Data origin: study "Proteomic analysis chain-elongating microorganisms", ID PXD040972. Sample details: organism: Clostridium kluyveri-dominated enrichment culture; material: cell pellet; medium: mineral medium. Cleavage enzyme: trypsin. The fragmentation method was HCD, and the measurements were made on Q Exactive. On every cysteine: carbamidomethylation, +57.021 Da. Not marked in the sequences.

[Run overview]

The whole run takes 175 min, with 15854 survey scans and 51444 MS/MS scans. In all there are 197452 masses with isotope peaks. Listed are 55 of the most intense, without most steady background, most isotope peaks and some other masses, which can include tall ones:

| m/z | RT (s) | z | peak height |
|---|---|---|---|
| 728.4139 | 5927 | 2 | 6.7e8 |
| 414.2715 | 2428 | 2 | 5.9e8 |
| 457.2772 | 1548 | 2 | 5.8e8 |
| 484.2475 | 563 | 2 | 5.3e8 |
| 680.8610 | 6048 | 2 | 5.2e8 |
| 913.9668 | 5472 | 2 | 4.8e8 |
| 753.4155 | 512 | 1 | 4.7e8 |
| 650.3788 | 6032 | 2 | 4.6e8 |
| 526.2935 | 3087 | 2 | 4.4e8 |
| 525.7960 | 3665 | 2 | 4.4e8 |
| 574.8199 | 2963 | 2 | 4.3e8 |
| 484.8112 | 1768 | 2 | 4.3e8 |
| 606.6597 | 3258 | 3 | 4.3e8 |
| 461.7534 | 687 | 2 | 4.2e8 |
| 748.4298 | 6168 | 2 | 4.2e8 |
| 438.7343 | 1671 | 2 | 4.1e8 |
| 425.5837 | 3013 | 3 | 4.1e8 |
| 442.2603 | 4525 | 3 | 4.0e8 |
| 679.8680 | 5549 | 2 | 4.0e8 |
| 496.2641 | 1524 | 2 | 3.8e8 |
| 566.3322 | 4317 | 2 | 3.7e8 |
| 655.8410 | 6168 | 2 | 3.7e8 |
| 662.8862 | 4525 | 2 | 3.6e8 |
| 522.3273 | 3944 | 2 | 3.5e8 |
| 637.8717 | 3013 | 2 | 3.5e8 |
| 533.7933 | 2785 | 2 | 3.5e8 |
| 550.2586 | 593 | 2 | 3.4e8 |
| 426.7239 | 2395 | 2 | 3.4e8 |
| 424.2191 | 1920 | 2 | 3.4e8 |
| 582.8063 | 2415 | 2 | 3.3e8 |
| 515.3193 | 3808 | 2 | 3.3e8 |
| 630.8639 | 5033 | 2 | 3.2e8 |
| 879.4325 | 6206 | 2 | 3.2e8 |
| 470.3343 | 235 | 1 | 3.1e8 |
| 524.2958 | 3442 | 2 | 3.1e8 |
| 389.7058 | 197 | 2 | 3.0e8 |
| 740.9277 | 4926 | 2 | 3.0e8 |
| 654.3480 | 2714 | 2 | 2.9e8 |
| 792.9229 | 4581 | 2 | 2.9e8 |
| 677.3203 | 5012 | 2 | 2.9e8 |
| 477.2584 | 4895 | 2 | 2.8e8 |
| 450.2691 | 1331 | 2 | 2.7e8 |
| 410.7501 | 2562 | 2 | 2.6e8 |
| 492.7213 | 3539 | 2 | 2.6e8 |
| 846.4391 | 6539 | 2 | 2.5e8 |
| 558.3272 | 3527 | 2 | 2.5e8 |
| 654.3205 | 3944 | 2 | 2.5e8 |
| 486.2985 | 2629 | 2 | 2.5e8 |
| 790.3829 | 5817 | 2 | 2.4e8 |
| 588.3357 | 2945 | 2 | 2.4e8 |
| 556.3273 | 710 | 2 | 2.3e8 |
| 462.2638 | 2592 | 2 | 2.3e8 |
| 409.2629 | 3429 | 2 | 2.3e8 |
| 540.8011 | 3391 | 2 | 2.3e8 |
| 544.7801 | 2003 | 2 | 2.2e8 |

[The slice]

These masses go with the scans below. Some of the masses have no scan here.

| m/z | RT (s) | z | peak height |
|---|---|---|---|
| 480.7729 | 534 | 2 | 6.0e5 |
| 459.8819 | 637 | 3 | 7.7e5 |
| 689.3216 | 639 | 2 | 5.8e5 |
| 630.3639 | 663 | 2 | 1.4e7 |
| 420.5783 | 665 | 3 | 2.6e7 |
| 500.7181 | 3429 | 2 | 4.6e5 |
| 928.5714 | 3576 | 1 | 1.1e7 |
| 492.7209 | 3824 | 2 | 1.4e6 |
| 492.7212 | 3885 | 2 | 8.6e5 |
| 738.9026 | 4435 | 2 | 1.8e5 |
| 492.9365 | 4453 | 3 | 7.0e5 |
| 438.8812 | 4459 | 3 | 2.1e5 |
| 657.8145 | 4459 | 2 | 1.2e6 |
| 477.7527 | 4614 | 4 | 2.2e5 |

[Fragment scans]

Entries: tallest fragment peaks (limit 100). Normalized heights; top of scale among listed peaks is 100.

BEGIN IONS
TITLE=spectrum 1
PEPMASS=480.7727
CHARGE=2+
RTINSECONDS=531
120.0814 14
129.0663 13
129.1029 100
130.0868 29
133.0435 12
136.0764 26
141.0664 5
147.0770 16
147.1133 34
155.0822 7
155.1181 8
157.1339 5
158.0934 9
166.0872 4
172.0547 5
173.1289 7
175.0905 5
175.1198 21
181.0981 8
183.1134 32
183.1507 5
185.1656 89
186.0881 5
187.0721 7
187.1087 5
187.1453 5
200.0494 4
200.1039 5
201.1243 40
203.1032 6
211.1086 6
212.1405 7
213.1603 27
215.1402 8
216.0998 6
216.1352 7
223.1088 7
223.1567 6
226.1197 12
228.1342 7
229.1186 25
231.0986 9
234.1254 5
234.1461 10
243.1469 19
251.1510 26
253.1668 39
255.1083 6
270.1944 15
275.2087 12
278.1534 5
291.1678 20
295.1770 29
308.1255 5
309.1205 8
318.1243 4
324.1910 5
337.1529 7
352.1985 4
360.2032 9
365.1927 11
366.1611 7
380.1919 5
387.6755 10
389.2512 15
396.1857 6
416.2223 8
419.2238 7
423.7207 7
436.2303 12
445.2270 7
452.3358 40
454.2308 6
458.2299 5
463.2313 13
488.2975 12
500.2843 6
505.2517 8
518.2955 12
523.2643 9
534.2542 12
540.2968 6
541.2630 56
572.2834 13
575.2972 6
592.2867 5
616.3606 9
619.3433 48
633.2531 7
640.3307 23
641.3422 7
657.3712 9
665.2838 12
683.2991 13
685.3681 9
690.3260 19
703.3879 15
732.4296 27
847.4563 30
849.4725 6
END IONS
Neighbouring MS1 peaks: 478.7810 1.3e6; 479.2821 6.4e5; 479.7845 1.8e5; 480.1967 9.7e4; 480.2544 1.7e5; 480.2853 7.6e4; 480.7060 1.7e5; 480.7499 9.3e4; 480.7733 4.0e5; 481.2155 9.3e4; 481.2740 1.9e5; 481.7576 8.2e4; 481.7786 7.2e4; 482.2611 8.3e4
Shortlist:
* LDITENKK (confidence 99%)
Fragment annotation: y1-H2O at 129.1029, y1-NH3 at 130.0868, y1 at 147.1133, a2 at 201.1243, b2-H2O at 211.1086, b2 at 229.1186, y2 at 275.2087, b3-H2O at 324.1910, y3 at 389.2512, internal-ITEN at 458.2299, y4-H2O at 500.2843, y4 at 518.2955, y5 at 619.3433, y6 at 732.4296, y7 at 847.4563

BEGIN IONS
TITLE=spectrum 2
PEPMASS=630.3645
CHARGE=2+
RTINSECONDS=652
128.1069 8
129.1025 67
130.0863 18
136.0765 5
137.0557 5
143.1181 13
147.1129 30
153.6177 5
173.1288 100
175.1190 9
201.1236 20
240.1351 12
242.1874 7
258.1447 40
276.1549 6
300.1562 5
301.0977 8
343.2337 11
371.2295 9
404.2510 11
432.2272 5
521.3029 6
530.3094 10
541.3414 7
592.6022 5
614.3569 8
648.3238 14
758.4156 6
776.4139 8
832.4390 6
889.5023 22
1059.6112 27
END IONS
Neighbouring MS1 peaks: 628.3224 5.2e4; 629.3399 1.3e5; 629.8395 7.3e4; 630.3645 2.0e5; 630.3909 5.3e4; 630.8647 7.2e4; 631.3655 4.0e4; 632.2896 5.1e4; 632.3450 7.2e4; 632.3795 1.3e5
Shortlist:
* TVGILKEDKEK (confidence 99%)
Fragment annotation: y1-H2O at 129.1025, y1-NH3 at 130.0863, y1 at 147.1129, a2 at 173.1288, b2 at 201.1236, b3-H2O at 240.1351, internal-LK at 242.1874, b3 at 258.1447, y2 at 276.1549, a4 at 343.2337, b4 at 371.2295, y3 at 404.2510, y9-H2O²⁺ at 521.3029, y9²⁺ at 530.3094, y5 at 648.3238, y6-H2O at 758.4156, y6 at 776.4139, y7 at 889.5023, y9 at 1059.6112

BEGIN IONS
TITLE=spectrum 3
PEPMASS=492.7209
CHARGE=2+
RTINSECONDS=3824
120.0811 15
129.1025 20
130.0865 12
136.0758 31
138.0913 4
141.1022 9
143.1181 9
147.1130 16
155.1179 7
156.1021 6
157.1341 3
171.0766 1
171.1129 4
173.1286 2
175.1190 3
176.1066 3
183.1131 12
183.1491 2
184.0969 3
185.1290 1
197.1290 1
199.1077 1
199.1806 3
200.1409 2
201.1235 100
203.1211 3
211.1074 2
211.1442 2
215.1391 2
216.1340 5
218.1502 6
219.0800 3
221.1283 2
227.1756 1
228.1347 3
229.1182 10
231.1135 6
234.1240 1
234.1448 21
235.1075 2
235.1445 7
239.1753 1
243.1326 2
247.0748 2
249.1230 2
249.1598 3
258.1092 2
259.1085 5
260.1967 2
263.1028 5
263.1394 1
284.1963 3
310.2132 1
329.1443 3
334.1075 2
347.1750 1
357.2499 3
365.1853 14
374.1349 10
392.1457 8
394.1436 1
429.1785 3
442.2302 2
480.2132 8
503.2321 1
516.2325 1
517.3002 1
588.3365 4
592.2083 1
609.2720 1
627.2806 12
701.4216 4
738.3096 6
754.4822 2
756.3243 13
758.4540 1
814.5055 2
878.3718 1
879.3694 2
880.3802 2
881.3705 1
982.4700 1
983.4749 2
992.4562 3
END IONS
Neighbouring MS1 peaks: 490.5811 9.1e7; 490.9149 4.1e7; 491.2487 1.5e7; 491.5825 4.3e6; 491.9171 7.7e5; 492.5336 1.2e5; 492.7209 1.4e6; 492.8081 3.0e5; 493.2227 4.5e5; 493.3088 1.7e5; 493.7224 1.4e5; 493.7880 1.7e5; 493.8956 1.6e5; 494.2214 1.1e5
Shortlist:
* DLEFDMSK (confidence 99%)
Fragment annotation: imm(F) at 120.0811, y1-H2O at 129.1025, y1-NH3 at 130.0865, y1 at 147.1130, a2 at 201.1235, b2-H2O at 211.1074, internal-LE-CO at 215.1391, y2-H2O at 216.1340, internal-MS at 219.0800, b2 at 229.1182, y2 at 234.1448, internal-FD-CO at 235.1075, internal-LE at 243.1326, internal-DM at 247.0748, internal-FD at 263.1028, internal-DMS at 334.1075, y3-H2O at 347.1750, y3 at 365.1853, internal-EFD-H2O at 374.1349, internal-EFD at 392.1457, internal-FDM at 394.1436, y4 at 480.2132, y5-H2O at 609.2720, y5 at 627.2806, y6-H2O at 738.3096, y6 at 756.3243

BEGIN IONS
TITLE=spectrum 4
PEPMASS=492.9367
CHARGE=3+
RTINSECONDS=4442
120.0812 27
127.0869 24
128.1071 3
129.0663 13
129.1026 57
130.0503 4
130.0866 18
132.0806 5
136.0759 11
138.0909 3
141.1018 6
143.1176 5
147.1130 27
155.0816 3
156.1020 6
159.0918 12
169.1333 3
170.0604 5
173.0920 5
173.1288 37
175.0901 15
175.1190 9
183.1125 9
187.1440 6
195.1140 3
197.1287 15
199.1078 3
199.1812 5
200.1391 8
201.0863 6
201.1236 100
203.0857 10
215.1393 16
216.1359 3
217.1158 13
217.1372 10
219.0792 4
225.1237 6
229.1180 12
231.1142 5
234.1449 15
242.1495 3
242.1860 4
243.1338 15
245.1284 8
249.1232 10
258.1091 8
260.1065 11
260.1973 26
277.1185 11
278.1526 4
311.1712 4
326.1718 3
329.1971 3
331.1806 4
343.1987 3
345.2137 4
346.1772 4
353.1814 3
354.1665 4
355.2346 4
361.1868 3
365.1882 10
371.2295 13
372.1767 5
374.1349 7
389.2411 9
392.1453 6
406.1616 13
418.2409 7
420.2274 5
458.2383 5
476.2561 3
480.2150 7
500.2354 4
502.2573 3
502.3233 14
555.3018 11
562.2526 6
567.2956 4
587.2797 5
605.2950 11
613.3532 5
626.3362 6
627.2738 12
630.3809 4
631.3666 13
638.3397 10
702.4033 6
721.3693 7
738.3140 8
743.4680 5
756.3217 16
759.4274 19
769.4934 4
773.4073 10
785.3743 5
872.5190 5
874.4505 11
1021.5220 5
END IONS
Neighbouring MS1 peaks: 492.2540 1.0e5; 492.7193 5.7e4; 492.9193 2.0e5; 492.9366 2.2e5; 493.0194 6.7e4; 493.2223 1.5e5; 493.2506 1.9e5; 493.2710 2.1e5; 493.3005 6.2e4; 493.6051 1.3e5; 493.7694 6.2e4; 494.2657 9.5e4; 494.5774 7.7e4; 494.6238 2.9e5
Shortlist:
* AKFEEIGAEIELK (confidence 99%)
Fragment annotation: imm(F) at 120.0812, y1-H2O at 129.1026, y1-NH3 at 130.0866, y1 at 147.1130, b2-NH3 at 183.1125, b2 at 200.1391, internal-IGA at 242.1495, y2-H2O at 242.1860, internal-GAE at 258.1091, y2 at 260.1973, b3-H2O at 329.1971, internal-EEI-H2O at 354.1665, y3-H2O at 371.2295, internal-EEI at 372.1767, y3 at 389.2411, internal-FEE at 406.1616, b4-H2O at 458.2383, b4 at 476.2561, y4 at 502.3233, b5-H2O at 587.2797, b5 at 605.2950, y5-H2O at 613.3532, y5 at 631.3666, y6 at 702.4033, y7 at 759.4274, y8 at 872.5190

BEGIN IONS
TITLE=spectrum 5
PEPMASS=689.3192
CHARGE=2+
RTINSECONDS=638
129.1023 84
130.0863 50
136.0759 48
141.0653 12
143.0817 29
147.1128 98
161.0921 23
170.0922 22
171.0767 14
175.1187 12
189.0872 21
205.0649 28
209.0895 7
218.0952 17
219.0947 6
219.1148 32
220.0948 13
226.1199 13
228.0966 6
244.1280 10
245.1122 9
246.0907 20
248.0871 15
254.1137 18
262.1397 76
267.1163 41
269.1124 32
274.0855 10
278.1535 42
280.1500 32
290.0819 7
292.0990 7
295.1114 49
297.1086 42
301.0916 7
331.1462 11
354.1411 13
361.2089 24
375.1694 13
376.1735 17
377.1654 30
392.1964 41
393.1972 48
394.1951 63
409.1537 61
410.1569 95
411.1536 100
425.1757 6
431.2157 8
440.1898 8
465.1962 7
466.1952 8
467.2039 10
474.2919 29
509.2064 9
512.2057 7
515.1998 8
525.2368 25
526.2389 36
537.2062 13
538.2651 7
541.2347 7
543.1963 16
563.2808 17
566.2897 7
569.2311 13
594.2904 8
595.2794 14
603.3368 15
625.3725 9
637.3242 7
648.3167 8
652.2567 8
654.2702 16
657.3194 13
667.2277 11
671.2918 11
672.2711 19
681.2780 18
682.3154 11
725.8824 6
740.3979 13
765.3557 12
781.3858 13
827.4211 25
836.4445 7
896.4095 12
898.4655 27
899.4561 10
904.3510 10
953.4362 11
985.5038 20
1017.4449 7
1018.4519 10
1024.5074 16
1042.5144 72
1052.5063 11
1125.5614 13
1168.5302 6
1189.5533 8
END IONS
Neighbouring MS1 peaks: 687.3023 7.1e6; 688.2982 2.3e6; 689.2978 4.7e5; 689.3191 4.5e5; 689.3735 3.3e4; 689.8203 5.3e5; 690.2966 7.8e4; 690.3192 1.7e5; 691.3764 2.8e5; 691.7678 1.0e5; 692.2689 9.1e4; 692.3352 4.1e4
Shortlist:
* STM(ox)GSASHELVDK (confidence 99%)
Fragment annotation: y1-H2O at 129.1023, y1-NH3 at 130.0863, y1 at 147.1128, a2 at 161.0921, b2-H2O at 171.0767, b2 at 189.0872, y2-H2O at 244.1280, y2-NH3 at 245.1122, y2 at 262.1397, internal-M(ox)GS-H2O at 274.0855, internal-M(ox)GS at 292.0990, internal-SHE at 354.1411, y3 at 361.2089, internal-ASHE at 425.1757, y4 at 474.2919, y11-CH4SO²⁺ at 563.2808, y11²⁺ at 595.2794, y5 at 603.3368, precursor-CH4SO²⁺ at 657.3194, y6 at 740.3979, y7 at 827.4211, y8 at 898.4655, b9 at 904.3510, b10-CH4SO at 953.4362, y9 at 985.5038, b10 at 1017.4449, y10-H2O at 1024.5074, y10 at 1042.5144, b11-CH4SO at 1052.5063, y11-CH4SO at 1125.5614, y11 at 1189.5533

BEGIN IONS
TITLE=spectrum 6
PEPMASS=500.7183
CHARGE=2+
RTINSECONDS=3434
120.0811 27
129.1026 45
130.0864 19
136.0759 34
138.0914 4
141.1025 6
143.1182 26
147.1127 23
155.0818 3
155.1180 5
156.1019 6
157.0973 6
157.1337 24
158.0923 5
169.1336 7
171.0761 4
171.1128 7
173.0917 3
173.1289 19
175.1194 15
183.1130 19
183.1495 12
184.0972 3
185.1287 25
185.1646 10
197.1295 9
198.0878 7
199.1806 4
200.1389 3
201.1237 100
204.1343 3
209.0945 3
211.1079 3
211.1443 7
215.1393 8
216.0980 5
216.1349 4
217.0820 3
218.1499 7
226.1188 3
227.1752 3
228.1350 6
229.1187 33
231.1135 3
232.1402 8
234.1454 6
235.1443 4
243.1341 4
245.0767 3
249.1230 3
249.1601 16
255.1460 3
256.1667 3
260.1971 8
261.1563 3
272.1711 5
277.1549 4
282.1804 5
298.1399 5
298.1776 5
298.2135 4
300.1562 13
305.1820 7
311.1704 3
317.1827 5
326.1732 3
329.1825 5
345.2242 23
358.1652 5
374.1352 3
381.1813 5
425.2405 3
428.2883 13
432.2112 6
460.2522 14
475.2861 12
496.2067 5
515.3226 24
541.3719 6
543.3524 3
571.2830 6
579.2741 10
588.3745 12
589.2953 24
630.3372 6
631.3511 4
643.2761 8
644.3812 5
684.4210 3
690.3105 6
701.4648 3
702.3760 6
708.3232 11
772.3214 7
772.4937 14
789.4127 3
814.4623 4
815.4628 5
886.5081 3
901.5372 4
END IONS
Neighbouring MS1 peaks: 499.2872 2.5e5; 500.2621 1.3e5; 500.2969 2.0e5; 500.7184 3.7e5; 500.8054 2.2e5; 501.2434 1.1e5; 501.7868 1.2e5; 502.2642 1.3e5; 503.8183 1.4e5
Relative to scan 3, the neutral mass is about 15.99 Da heavier. Shared peaks include that scan's b2, y1 and y2. Moved by the same mass: that scan's y3 to 381.1813, y4 to 496.2067, y5 to 643.2761, y6 to 772.3214.
Shortlist:
* DLEFDM(ox)SK (confidence 99%)
Fragment annotation: imm(F) at 120.0811, y1-H2O at 129.1026, y1-NH3 at 130.0864, y1 at 147.1127, a2 at 201.1237, b2-H2O at 211.1079, y2-H2O at 216.1349, b2 at 229.1187, y2 at 234.1454, y3-CH4SO at 317.1827, b3 at 358.1652, y3 at 381.1813, y4-CH4SO at 432.2112, y4 at 496.2067, y5-CH4SO at 579.2741, y5 at 643.2761, y6-CH4SO at 708.3232, y6 at 772.3214

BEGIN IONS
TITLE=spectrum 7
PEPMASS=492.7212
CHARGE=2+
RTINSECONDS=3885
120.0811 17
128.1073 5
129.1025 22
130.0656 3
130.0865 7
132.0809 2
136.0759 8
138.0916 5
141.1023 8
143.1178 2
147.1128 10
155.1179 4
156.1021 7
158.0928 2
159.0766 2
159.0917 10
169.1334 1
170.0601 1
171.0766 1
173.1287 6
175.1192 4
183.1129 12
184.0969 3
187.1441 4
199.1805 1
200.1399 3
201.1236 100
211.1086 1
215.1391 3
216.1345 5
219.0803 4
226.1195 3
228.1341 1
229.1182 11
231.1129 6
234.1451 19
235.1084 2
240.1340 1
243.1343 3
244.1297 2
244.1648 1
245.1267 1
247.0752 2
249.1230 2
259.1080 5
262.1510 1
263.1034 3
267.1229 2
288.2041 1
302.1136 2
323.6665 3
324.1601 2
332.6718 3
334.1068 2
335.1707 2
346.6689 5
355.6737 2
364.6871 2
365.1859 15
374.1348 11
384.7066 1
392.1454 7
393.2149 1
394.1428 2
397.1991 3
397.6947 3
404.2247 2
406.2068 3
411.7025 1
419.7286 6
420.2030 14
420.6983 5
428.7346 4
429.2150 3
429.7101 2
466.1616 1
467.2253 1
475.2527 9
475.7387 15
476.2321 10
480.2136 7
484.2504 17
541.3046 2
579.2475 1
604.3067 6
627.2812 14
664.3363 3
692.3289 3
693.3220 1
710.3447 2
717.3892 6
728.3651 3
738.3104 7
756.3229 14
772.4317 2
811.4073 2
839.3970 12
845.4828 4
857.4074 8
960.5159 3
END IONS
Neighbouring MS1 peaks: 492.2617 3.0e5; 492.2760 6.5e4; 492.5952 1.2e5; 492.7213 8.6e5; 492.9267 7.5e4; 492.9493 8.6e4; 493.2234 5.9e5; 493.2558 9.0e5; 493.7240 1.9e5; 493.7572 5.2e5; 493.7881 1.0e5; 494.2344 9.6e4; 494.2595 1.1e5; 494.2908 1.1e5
The same precursor as scan 3. Shared peaks include scan 3's b2, y1, y2, y3, y4, y5 and y6.
Shortlist:
* DLEFDMSK (confidence 99%)
Fragment annotation: imm(F) at 120.0811, y1-H2O at 129.1025, y1-NH3 at 130.0865, y1 at 147.1128, a2 at 201.1236, b2-H2O at 211.1086, y2-H2O at 216.1345, b2 at 229.1182, y2 at 234.1451, internal-DMS at 334.1068, y3 at 365.1859, internal-EFD-H2O at 374.1348, internal-EFD at 392.1454, internal-FDM at 394.1428, y4 at 480.2136, y5 at 627.2812, y6-H2O at 738.3104, y6 at 756.3229

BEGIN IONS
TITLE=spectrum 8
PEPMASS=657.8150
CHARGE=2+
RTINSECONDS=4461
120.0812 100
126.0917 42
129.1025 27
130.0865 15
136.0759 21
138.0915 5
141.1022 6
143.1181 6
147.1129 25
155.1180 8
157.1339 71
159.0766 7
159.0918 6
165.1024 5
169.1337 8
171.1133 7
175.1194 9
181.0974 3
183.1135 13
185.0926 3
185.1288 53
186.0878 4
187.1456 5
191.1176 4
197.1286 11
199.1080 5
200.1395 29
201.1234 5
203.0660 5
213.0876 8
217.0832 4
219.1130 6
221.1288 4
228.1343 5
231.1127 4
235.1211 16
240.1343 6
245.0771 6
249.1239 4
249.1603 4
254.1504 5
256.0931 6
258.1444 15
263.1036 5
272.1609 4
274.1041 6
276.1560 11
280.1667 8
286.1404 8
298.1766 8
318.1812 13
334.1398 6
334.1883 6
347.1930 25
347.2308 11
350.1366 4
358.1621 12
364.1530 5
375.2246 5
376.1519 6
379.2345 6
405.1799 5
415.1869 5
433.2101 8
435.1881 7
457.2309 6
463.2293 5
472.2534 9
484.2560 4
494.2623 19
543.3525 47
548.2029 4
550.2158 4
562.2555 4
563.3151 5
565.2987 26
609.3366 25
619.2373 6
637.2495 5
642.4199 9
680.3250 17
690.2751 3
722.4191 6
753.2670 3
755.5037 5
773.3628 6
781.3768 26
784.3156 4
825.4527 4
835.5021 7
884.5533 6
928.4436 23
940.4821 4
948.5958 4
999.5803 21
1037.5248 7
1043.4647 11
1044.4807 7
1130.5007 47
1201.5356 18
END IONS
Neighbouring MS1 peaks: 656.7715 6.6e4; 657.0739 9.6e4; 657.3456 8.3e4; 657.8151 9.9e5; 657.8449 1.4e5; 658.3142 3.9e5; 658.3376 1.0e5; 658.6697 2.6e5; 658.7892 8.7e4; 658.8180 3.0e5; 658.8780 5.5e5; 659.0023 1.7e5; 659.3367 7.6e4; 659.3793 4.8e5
Shortlist:
* IASDFTDAFAEK (confidence 99%)
Fragment annotation: imm(F) at 120.0812, y1-H2O at 129.1025, y1-NH3 at 130.0865, y1 at 147.1129, a2 at 157.1339, internal-AS at 159.0766, b2 at 185.1288, internal-AF-CO at 191.1176, internal-SD at 203.0660, internal-TD at 217.0832, internal-AF at 219.1130, internal-FT-CO at 221.1288, internal-FT-H2O at 231.1127, internal-FT at 249.1239, b3-H2O at 254.1504, internal-ASD-H2O at 256.0931, y2-H2O at 258.1444, internal-DF at 263.1036, b3 at 272.1609, internal-ASD at 274.1041, y2 at 276.1560, internal-DAF at 334.1398, y3 at 347.1930, internal-SDF at 350.1366, internal-DFT at 364.1530, internal-DAFA at 405.1799, internal-FTDA at 435.1881, y4 at 494.2623, y5 at 565.2987, y6 at 680.3250, y7 at 781.3768, y8 at 928.4436, y9 at 1043.4647, y10 at 1130.5007, y11 at 1201.5356

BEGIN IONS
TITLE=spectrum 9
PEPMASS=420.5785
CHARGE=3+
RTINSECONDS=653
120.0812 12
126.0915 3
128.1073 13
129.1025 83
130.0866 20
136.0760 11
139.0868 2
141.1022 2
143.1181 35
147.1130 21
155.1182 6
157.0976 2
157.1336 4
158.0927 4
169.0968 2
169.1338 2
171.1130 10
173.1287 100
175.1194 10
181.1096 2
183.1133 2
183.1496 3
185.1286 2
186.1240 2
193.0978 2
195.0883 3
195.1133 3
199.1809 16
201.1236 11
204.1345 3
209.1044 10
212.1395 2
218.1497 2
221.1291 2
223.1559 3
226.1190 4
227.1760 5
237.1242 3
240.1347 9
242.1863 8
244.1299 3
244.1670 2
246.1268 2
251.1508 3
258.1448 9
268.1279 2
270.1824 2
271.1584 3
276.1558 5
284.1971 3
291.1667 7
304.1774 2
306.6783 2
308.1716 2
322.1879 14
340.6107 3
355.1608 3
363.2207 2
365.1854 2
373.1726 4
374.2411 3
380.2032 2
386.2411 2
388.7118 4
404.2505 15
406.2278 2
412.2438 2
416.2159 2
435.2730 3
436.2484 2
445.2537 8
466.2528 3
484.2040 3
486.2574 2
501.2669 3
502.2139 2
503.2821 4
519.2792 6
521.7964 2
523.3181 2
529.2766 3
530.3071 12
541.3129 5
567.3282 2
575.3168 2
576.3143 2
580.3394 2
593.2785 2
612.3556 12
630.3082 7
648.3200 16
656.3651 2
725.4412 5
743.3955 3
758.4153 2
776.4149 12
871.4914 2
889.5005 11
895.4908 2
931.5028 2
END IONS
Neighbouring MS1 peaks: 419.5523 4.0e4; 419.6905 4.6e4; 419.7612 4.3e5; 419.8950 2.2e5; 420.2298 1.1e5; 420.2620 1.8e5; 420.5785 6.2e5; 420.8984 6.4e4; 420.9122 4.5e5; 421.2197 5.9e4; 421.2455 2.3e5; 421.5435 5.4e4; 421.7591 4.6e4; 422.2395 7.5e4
The same neutral mass as scan 2, in a different charge state and at about the same time. Recurring here: scan 2's b3, y1, y2, y3, y5, y6, y7 and y9²⁺.
Shortlist:
* TVGILKEDKEK (confidence 99%)
Fragment annotation: y1-H2O at 129.1025, y1-NH3 at 130.0866, internal-GI-CO at 143.1181, y1 at 147.1130, internal-VG at 157.0976, internal-GI at 171.1130, a2 at 173.1287, b2-H2O at 183.1133, internal-IL-CO at 199.1809, b2 at 201.1236, internal-IL at 227.1760, b3-H2O at 240.1347, internal-LK at 242.1863, internal-DK at 244.1299, b3 at 258.1448, internal-VGI at 270.1824, y2 at 276.1558, internal-GIL at 284.1971, internal-KED-H2O at 355.1608, internal-KED at 373.1726, y3-H2O at 386.2411, y6²⁺ at 388.7118, y3 at 404.2505, y7-H2O²⁺ at 436.2484, y7²⁺ at 445.2537, internal-LKED at 486.2574, y4-H2O at 501.2669, internal-EDKE at 502.2139, y4 at 519.2792, y9-NH3²⁺ at 521.7964, y9²⁺ at 530.3071, y5-H2O at 630.3082, y5 at 648.3200, y6 at 776.4149, y7-H2O at 871.4914, y7 at 889.5005

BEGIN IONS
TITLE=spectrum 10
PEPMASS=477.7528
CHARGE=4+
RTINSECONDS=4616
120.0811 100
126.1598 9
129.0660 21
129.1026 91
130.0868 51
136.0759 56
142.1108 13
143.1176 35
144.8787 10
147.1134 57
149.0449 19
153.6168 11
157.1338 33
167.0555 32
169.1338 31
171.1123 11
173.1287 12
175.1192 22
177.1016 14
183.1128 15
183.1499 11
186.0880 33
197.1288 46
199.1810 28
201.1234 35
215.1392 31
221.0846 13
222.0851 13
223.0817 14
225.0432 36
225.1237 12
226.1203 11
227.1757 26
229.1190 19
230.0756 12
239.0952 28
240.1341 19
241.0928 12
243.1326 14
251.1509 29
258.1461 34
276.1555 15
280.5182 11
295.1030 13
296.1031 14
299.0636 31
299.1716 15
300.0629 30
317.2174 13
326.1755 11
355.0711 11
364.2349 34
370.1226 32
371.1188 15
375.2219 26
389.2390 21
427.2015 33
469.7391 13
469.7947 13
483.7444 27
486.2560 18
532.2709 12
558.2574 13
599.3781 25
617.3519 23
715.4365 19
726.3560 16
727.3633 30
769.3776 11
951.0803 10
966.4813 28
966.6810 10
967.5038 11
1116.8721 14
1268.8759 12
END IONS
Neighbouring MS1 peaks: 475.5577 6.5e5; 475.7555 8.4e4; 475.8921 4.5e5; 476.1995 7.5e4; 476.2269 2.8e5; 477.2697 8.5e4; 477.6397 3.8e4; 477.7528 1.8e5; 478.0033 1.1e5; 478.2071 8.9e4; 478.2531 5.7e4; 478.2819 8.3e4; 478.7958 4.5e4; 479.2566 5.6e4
Shortlist:
* KAGWDTHGLPVELEVEK (confidence 99%)
Fragment annotation: b3-H2O²⁺ at 120.0811, y1-H2O at 129.1026, y1-NH3 at 130.0868, y1 at 147.1134, b2-NH3 at 183.1128, b3-NH3 at 240.1341, y2-H2O at 258.1461, y2 at 276.1555, y3 at 375.2219, b8²⁺ at 427.2015, b9²⁺ at 483.7444, y4-H2O at 486.2560, b10²⁺ at 532.2709, y5 at 617.3519, b9 at 966.4813

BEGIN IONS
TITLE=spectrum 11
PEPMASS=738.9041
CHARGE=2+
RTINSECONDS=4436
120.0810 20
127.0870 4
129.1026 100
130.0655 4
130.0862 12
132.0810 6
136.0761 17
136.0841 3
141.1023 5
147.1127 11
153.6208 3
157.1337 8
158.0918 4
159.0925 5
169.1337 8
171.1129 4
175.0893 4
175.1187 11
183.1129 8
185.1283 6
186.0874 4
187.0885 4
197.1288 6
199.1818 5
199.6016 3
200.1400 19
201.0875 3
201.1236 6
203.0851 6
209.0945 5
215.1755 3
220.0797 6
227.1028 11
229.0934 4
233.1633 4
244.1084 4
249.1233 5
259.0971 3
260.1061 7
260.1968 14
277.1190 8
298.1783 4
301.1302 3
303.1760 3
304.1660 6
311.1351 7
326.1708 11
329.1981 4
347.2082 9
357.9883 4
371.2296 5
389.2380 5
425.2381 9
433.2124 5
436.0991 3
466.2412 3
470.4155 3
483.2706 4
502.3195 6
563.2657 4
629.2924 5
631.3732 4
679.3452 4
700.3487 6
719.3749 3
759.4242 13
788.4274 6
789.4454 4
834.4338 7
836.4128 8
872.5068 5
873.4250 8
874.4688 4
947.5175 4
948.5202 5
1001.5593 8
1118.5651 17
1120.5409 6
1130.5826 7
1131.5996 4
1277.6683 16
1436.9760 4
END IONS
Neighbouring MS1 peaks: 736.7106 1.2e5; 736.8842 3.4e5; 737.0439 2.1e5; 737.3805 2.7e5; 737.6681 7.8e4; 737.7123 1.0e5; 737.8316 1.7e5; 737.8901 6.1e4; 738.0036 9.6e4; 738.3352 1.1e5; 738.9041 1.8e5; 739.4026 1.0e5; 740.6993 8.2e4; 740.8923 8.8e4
Same neutral mass as scan 4, at another charge and at about the same time. Recurring here: that scan's b2, y1, y2, y3, y4, y5, y7 and y8.
Shortlist:
* AKFEEIGAEIELK (confidence 99%)
Fragment annotation: imm(F) at 120.0810, y1-H2O at 129.1026, y1-NH3 at 130.0862, y1 at 147.1127, b2-NH3 at 183.1129, b2 at 200.1400, y2 at 260.1968, b3-H2O at 329.1981, b3 at 347.2082, y3-H2O at 371.2296, y3 at 389.2380, y4 at 502.3195, y5 at 631.3732, y7 at 759.4242, y8 at 872.5068, y9 at 1001.5593, y10 at 1130.5826, y11 at 1277.6683

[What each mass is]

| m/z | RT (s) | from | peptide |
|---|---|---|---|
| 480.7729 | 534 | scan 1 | LDITENKK |
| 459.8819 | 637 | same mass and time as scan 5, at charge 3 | STM(ox)GSASHELVDK |
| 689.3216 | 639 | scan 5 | STM(ox)GSASHELVDK |
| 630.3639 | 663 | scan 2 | TVGILKEDKEK |
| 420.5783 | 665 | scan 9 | TVGILKEDKEK |
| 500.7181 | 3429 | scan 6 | DLEFDM(ox)SK |
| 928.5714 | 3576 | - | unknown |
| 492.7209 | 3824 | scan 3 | DLEFDMSK |
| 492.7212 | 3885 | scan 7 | DLEFDMSK |
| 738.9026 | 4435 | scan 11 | AKFEEIGAEIELK |
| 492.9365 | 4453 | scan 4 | AKFEEIGAEIELK |
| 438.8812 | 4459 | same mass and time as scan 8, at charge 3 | IASDFTDAFAEK |
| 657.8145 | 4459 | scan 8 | IASDFTDAFAEK |
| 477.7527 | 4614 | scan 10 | KAGWDTHGLPVELEVEK |